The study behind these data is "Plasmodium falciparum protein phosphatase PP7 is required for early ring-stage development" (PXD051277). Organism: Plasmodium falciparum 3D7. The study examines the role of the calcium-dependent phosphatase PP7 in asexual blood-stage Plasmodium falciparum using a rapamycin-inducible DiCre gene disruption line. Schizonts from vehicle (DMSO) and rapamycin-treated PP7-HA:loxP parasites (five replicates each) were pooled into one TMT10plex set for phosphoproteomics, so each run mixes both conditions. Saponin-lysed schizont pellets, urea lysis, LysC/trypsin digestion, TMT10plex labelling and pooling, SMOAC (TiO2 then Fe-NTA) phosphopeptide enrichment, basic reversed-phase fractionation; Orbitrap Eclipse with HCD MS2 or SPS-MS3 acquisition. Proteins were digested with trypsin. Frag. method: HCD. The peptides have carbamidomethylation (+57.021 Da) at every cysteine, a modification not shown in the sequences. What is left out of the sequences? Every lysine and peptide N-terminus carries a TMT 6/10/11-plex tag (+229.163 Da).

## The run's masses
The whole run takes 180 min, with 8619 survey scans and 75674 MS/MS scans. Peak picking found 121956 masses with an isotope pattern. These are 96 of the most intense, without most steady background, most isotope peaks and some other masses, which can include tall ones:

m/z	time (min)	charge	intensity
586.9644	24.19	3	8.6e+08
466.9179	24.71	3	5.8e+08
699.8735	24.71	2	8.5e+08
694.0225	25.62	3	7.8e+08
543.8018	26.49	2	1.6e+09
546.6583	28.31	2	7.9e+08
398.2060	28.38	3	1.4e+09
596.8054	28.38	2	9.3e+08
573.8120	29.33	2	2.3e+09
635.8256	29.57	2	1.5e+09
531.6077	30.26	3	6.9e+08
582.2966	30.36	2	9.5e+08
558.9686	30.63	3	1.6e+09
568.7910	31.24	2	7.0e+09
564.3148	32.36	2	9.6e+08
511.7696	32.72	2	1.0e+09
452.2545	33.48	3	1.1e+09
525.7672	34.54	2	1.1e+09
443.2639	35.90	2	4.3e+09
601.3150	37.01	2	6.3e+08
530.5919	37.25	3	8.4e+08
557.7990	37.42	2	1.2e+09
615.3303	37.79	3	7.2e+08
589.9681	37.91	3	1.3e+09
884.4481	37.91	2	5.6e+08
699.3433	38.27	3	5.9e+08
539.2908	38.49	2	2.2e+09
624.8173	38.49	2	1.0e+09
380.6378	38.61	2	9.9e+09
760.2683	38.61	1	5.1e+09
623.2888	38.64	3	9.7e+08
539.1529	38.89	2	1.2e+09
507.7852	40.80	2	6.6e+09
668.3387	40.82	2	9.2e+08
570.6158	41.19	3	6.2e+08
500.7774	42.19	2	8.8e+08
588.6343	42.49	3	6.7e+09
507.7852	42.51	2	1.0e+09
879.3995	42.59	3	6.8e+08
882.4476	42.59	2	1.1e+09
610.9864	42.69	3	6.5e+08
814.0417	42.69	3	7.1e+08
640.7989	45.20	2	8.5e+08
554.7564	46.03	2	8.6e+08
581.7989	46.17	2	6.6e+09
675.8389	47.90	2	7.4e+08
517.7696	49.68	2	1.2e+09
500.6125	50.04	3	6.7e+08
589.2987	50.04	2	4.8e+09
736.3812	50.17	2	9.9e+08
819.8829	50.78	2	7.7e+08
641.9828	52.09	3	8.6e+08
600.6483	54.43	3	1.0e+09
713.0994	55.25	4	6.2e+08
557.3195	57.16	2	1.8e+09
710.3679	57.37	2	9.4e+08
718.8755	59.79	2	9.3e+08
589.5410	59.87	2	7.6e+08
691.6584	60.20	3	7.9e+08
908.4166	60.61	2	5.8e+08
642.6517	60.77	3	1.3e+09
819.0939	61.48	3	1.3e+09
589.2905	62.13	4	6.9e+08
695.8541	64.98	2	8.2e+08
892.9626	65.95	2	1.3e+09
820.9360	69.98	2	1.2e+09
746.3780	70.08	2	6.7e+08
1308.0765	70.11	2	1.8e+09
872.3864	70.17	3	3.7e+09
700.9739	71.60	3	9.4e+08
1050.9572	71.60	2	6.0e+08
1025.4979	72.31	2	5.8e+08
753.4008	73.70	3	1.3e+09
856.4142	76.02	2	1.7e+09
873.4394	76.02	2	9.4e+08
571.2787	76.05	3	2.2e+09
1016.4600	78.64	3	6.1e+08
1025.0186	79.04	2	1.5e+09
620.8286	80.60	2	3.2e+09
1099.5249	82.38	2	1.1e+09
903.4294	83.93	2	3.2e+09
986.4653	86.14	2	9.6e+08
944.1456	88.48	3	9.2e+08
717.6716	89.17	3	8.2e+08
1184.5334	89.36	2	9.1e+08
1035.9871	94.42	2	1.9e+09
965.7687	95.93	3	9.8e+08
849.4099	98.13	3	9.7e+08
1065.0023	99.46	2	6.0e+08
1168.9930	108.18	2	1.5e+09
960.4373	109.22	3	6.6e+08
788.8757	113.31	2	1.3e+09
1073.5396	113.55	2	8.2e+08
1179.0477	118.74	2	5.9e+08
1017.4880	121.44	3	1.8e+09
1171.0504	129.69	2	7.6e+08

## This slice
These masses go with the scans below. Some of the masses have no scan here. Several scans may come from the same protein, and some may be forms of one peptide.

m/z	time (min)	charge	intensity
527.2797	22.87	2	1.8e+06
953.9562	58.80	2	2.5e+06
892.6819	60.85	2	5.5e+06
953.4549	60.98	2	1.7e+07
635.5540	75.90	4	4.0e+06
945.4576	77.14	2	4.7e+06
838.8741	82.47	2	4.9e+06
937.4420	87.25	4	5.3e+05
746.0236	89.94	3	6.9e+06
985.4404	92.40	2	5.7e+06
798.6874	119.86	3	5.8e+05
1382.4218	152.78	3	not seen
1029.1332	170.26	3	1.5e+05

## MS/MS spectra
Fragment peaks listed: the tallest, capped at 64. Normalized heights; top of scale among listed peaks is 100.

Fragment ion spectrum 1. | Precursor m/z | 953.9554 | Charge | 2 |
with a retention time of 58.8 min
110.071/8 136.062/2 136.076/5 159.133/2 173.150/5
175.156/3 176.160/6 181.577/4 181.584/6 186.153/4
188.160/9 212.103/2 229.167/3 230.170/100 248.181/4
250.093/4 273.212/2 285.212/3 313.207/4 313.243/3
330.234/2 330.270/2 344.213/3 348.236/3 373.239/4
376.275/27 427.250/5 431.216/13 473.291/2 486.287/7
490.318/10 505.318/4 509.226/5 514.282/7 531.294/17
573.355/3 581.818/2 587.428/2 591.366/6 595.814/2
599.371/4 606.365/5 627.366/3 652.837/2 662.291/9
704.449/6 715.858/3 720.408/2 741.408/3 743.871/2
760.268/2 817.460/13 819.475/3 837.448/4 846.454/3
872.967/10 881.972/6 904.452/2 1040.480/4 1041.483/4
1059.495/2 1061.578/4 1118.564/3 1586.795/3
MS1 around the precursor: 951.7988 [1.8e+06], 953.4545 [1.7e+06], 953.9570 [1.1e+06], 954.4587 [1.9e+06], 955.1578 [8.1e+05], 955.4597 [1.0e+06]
Fragment matches:
ion	m/z
tag ion	230.170
y1	376.275
b2-CH4SO	427.250
y2-NH3	473.291
y2	490.318
y3-H2O	573.355
y3	591.366
y4	704.449
y5	819.475
Peptide candidates:
1) M[Oxidation]NS[Phospho]INSDDITNK via the M+1 peak (prob. 50%)
2) M[Oxidation]NSINS[Phospho]DDITNK via the M+1 peak (prob. 35%)
These differ only in where the modification sits.
Protein: Uncharacterized protein (PF3D7_1221300, Q8I5K0)

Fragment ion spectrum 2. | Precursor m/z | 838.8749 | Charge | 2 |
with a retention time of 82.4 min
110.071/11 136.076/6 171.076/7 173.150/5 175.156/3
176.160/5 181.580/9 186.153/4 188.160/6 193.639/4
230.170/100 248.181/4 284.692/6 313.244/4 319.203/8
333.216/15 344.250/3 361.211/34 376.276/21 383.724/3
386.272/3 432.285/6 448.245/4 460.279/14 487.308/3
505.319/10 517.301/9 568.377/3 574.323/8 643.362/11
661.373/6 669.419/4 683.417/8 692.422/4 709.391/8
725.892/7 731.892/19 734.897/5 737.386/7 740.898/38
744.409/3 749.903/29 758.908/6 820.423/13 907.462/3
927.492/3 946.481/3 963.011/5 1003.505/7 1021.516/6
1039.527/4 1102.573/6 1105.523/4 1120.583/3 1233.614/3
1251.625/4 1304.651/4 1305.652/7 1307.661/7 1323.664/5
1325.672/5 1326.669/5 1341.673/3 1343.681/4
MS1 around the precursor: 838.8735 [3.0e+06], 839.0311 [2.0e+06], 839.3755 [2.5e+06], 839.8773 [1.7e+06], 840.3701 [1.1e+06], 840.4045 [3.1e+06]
Fragment matches:
ion	m/z
Imm-Y	136.076
tag ion	230.170
a1	333.216
b1	361.211
y1	376.276
a2	432.285
b2	460.279
y2-H2O	487.308
y2	505.319
b3	517.301
b4	574.323
y4-H3PO4	661.373
a5	709.391
b5	737.386
b6-H3PO4	820.423
b7-H3PO4	907.462
Peptide candidates:
1) MVGGYT[Phospho]SS[Phospho]EK (prob. 85%)
2) MVGGYT[Phospho]S[Phospho]SEK (prob. 10%)
These differ only in where the modification sits.
Protein: Uncharacterized protein (PF3D7_1221300, Q8I5K0)

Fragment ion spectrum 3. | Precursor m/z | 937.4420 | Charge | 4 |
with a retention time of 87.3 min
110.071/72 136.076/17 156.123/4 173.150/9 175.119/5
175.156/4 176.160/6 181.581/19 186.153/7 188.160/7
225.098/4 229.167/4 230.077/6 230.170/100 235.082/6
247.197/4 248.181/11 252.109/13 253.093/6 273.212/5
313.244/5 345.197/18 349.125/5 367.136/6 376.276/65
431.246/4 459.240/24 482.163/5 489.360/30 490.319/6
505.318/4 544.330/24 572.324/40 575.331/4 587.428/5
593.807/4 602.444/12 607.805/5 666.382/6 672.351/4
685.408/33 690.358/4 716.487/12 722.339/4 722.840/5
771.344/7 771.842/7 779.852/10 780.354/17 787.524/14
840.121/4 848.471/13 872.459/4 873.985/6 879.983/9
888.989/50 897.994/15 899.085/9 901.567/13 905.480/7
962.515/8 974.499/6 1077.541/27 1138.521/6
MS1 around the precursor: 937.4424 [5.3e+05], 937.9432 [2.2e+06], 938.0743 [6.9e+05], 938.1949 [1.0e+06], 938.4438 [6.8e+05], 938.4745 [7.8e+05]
Fragment matches:
ion	m/z
Imm-H	110.071
Imm-Y	136.076
int(DH-CO)	225.098
int(ND)	230.077
tag ion	230.170
int(HN)	252.109
int(DH)	253.093
b1	345.197
int(NDH)	367.136
y1	376.276
a2	431.246
b2	459.240
int(DHND)	482.163
y2	489.360
a3	544.330
b3	572.324
y3	602.444
b8(2+)	607.805
b4	685.408
y4	716.487
b10(2+)	722.339
b10(2+) 13C	722.840
b11-NH3(2+)	771.344
b11-NH3(2+) 13C	771.842
b11(2+)	779.852
b11(2+) 13C	780.354
y5	787.524
b5	848.471
y6	901.567
b6	962.515
b7	1077.541
Peptide candidates:
1) DNIIYNDHNDDLNNT[Phospho]LNDGDNHNANILK (prob. 99%)
Protein: Uncharacterized protein (PF3D7_1221300, Q8I5K0)

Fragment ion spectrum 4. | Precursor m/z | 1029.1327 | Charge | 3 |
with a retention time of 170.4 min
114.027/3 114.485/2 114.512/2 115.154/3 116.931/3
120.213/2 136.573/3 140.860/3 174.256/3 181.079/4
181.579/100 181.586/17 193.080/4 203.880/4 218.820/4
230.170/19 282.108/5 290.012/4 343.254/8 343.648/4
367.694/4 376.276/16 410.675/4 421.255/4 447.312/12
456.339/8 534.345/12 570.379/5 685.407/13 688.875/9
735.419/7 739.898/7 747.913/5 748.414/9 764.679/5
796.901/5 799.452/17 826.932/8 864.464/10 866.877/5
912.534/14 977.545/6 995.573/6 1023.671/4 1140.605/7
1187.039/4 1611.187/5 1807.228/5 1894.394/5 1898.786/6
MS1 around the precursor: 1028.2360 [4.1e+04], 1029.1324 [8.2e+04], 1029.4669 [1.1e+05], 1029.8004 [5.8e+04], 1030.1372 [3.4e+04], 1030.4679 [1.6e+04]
Fragment matches:
ion	m/z
tag ion	230.170
b1	343.254
y1	376.276
y2	447.312
b2	456.339
y3	534.345
b3	570.379
b4	685.407
y5	735.419
b5	799.452
y6	864.464
b6	912.534
y7	977.545
b7-H3PO4	995.573
y8	1140.605
Peptide candidates:
1) ILNDNLT[Phospho]T[Phospho]DLS[Phospho]FEYLESNSAK (prob. 90%)
Protein: Uncharacterized protein (PF3D7_1221300, Q8I5K0)

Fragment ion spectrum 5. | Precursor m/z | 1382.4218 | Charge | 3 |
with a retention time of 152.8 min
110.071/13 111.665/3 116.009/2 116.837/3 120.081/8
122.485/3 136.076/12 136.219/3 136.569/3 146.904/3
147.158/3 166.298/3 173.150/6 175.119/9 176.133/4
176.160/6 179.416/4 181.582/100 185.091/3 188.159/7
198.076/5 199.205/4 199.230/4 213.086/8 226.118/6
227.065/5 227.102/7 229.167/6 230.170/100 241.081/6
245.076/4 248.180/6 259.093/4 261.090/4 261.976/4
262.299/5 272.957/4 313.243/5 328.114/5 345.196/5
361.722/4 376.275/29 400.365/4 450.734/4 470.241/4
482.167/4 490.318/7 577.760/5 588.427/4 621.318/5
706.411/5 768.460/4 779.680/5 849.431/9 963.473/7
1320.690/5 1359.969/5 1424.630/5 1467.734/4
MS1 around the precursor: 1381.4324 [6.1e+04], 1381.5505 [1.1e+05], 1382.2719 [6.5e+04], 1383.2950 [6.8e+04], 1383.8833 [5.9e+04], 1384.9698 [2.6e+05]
Fragment matches: nothing assigned
Peptide candidates: unknown

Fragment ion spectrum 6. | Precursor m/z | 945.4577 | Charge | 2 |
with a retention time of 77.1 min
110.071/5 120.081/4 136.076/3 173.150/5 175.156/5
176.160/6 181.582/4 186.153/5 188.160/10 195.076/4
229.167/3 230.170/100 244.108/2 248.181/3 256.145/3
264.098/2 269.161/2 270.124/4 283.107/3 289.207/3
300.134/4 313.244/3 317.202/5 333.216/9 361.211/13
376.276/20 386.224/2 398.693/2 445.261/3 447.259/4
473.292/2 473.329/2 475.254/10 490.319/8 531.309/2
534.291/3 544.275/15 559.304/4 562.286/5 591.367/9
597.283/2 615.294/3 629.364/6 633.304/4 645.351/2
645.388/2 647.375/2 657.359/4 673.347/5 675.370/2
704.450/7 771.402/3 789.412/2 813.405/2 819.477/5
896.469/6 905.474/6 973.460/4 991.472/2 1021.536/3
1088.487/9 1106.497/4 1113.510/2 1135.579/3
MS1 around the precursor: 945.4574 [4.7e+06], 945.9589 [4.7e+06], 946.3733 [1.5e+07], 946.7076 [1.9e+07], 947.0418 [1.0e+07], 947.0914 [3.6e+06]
Fragment matches:
ion	m/z
tag ion	230.170
a1	333.216
b1	361.211
y1	376.276
a2	447.259
y2-NH3	473.292
b2	475.254
y2	490.319
b3-H3PO4	544.275
y3	591.367
b4-H3PO4	657.359
y4	704.450
b5-H3PO4	771.402
y5	819.477
prec-H3PO4(2+)	896.469
b7-H3PO4	973.460
y7	1021.536
b8-H3PO4	1088.487
y8	1135.579
Peptide candidates:
1) MNS[Phospho]INSDDITNK (prob. 75%)
2) MNSINS[Phospho]DDITNK (prob. 25%)
These differ only in where the modification sits.
Protein: Uncharacterized protein (PF3D7_1221300, Q8I5K0)

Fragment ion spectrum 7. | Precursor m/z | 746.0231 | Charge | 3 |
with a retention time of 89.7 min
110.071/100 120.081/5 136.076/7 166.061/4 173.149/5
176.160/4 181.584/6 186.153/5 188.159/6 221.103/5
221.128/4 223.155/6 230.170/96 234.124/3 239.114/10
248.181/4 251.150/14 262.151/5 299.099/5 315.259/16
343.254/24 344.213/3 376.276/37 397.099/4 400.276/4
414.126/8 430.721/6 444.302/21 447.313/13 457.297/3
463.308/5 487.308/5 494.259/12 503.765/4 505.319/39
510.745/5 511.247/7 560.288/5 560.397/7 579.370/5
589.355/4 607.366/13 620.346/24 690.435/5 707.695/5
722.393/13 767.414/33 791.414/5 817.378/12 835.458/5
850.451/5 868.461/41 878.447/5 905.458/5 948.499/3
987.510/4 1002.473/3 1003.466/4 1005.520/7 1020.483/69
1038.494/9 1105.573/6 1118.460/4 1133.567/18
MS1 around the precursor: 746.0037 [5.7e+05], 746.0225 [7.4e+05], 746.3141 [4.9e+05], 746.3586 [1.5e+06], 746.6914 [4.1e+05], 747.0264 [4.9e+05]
Fragment matches:
ion	m/z
Imm-H	110.071
Imm-F	120.081
Imm-Y	136.076
int(HT-H2O)	221.103
int(LH-CO)	223.155
tag ion	230.170
int(HT)	239.114
int(LH)	251.150
a1	315.259
b1	343.254
y1	376.276
b2	444.302
y2-H2O	487.308
y6-H2O(2+)	494.259
y2	505.319
a3	579.370
b3-H2O	589.355
b3	607.366
y3	620.346
b4	722.393
y4	767.414
b5-H3PO4	791.414
y5-H2O	850.451
y5	868.461
b6-H3PO4	905.458
y6-H2O	987.510
y6	1005.520
b7-H3PO4	1020.483
b7	1118.460
b8-H3PO4	1133.567
Peptide candidates:
1) ITYDS[Phospho]NDLHTFDEK (prob. 99%)
Protein: Uncharacterized protein (PF3D7_1221300, Q8I5K0)

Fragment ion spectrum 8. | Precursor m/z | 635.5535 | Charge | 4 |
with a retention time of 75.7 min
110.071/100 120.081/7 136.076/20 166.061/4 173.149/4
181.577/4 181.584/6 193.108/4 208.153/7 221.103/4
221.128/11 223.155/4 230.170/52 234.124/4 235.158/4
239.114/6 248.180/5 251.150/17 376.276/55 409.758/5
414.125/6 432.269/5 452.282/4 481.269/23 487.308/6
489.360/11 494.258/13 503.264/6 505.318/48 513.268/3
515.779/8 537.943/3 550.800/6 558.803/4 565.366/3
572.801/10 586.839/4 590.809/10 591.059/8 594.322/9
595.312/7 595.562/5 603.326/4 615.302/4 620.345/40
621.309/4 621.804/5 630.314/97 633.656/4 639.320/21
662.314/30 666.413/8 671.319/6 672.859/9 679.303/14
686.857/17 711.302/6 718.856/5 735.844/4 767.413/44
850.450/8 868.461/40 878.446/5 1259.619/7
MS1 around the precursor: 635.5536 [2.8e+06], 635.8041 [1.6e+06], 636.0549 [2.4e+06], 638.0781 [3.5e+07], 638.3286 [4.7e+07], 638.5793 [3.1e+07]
Compared with scan 7, this peptide measures about 303.14 Da heavier. Shared peaks include scan 7's y1, y2, y3, y4 and y5.
Fragment matches:
ion	m/z
Imm-H	110.071
Imm-F	120.081
Imm-Y	136.076
int(HT-H2O)	221.103
int(LH-CO)	223.155
tag ion	230.170
int(HT)	239.114
int(LH)	251.150
y1	376.276
y2-H2O	487.308
y6-H2O(2+)	494.258
y6(2+)	503.264
y2	505.318
b6(2+)	513.268
y7-H2O(2+)	550.800
y3	620.345
b9-H3PO4(2+)	662.314
b9(2+)	711.302
b10-H3PO4(2+)	718.856
y4	767.413
y5-H2O	850.450
y5	868.461
Peptide candidates:
1) M[Oxidation]RITYDS[Phospho]NDLHTFDEK (prob. 90%)
2) M[Oxidation]RIT[Phospho]YDSNDLHTFDEK (prob. 5%)
These differ only in where the modification sits.
Protein: Uncharacterized protein (PF3D7_1221300, Q8I5K0)

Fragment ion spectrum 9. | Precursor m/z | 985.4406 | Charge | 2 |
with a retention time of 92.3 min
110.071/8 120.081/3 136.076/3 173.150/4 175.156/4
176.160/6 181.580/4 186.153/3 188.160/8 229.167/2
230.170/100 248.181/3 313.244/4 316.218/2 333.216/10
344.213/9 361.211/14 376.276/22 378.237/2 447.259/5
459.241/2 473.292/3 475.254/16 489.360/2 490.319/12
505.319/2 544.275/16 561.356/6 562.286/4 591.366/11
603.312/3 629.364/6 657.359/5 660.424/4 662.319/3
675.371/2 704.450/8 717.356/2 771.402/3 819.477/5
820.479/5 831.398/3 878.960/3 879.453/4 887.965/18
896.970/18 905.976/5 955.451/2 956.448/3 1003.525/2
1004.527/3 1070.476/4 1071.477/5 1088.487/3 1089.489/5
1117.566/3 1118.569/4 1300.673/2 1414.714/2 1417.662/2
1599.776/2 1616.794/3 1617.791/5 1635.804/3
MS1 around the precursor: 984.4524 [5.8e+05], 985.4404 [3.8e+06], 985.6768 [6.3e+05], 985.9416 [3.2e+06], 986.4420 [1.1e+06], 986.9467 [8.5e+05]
Fragment matches:
ion	m/z
tag ion	230.170
a1	333.216
b1	361.211
y1	376.276
a2	447.259
y6-NH3(2+)	459.241
y2-NH3	473.292
b2	475.254
y2	490.319
b3-H3PO4	544.275
y3	591.366
b4-H3PO4	657.359
y4	704.450
b5-H3PO4	771.402
y5	819.477
y5 13C	820.479
y7-H3PO4	1003.525
y8-H3PO4	1117.566
Peptide candidates:
1) MNS[Phospho]INS[Phospho]DDITNK (prob. 99%)
Protein: Uncharacterized protein (PF3D7_1221300, Q8I5K0)

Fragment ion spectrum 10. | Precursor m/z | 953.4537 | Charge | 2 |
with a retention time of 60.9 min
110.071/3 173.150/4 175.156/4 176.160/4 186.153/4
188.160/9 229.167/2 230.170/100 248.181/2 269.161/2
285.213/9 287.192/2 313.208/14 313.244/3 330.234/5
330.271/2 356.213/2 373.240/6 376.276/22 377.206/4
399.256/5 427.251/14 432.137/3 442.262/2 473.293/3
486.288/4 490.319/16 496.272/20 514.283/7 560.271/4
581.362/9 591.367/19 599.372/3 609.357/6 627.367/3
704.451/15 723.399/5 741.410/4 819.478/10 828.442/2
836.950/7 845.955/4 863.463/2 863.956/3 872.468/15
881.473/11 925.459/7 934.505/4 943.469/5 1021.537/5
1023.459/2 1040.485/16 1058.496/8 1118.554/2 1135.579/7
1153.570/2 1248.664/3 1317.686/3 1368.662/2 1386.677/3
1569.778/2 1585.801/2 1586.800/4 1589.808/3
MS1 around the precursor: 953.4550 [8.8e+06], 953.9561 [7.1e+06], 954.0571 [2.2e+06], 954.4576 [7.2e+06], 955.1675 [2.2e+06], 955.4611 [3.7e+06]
Compared with scan 9, this peptide measures about 63.97 Da lighter. Recurring here: scan 9's y1, y2, y3, y4 and y5.
Fragment matches:
ion	m/z
tag ion	230.170
y1	376.276
b1	377.206
b2-CH4SO	427.251
int(NSDD)	432.137
y2-NH3	473.293
y2	490.319
b3-H3PO4	560.271
y3	591.367
y4	704.451
y5	819.478
y6	934.505
y7	1021.537
y8-NH3	1118.554
y8	1135.579
y9	1248.664
y10-H3PO4	1317.686
Peptide candidates:
1) M[Oxidation]NS[Phospho]INSDDITNK (prob. 99%)
Protein: Uncharacterized protein (PF3D7_1221300, Q8I5K0)

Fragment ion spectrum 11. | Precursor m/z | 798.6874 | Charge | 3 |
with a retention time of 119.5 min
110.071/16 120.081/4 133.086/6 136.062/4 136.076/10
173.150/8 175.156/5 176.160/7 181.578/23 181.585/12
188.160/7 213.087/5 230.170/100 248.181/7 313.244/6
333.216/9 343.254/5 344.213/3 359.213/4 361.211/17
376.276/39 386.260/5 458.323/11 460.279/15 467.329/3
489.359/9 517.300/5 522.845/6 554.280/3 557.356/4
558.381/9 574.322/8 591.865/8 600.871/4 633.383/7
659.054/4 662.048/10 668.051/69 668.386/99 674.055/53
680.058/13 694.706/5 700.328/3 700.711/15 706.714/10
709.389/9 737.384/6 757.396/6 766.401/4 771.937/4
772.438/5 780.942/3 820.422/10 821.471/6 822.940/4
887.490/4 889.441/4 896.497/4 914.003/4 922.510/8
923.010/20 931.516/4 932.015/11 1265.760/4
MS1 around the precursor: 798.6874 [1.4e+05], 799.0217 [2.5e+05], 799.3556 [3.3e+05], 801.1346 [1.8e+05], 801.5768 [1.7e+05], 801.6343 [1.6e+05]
Relative to scan 2, this peptide measures about 717.31 Da heavier. Recurring here: that scan's b1, b2, b3, b4, b5 and y1.
Fragment matches:
ion	m/z
Imm-Y	136.076
tag ion	230.170
a1	333.216
b1	361.211
y1	376.276
y4-H3PO4(2+)	458.323
b2	460.279
y2	489.359
b3	517.300
y5-H3PO4(2+)	522.845
y3-H3PO4	558.381
b4	574.322
a5	709.389
b5	737.384
b6-H3PO4	820.422
Peptide candidates:
1) MVGGYT[Phospho]S[Phospho]S[Phospho]EKS[Phospho]IK (prob. 95%)
Protein: Uncharacterized protein (PF3D7_1221300, Q8I5K0)

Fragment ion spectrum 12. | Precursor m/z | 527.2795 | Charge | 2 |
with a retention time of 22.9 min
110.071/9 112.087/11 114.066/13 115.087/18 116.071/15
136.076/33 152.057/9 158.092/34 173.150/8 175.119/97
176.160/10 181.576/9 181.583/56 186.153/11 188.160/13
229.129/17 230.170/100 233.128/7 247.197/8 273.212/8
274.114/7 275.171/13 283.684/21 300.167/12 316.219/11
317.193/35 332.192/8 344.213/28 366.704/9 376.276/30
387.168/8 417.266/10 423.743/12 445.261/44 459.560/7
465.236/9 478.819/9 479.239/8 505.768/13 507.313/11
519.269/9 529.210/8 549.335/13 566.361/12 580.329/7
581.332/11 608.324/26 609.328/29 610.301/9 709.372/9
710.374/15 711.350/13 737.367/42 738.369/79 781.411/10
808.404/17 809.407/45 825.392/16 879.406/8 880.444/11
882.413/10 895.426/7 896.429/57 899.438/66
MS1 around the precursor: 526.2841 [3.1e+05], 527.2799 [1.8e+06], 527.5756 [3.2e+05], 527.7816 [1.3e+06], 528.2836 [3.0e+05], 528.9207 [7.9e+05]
Fragment matches:
ion	m/z
Imm-R-NH3	112.087
Imm-Y	136.076
y1-NH3	158.092
y1	175.119
y2-NH3	229.129
tag ion	230.170
y3-NH3	300.167
a1	316.219
y3	317.193
b1	344.213
a2	417.266
b2	445.261
a3	580.329
b3	608.324
a4	709.372
b4	737.367
b5	808.404
Peptide candidates:
1) NTYEAAR (prob. 99%)
Protein: Large ribosomal subunit protein uL22 (PF3D7_1351400, Q8IDI5)

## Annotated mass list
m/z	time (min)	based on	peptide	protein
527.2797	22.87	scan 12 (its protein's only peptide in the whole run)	NTYEAAR	Large ribosomal subunit protein uL22 (Q8IDI5) (rests on one peptide)
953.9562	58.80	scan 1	M[Oxidation]NS[Phospho]INSDDITNK via the M+1 peak (site uncertain)	Uncharacterized protein (Q8I5K0)
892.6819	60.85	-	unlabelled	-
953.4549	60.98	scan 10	M[Oxidation]NS[Phospho]INSDDITNK	Uncharacterized protein (Q8I5K0)
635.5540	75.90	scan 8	M[Oxidation]RITYDS[Phospho]NDLHTFDEK (site uncertain)	Uncharacterized protein (Q8I5K0)
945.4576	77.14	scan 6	MNS[Phospho]INSDDITNK (site uncertain)	Uncharacterized protein (Q8I5K0)
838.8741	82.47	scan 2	MVGGYT[Phospho]SS[Phospho]EK (site uncertain)	Uncharacterized protein (Q8I5K0)
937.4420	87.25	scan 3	DNIIYNDHNDDLNNT[Phospho]LNDGDNHNANILK	Uncharacterized protein (Q8I5K0)
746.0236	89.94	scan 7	ITYDS[Phospho]NDLHTFDEK	Uncharacterized protein (Q8I5K0)
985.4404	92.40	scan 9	MNS[Phospho]INS[Phospho]DDITNK	Uncharacterized protein (Q8I5K0)
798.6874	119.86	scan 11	MVGGYT[Phospho]S[Phospho]S[Phospho]EKS[Phospho]IK	Uncharacterized protein (Q8I5K0)
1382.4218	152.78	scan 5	unlabelled	-
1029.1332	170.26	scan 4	ILNDNLT[Phospho]T[Phospho]DLS[Phospho]FEYLESNSAK	Uncharacterized protein (Q8I5K0)

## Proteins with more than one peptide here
- Scans 1, 2, 3, 4, 6, 7, 8, 9, 10 and 11: 7 peptides of Uncharacterized protein (PF3D7_1221300, Q8I5K0). These scans cover residues 217-244, 256-267, 504-532 and 555-575 of its 711 residues.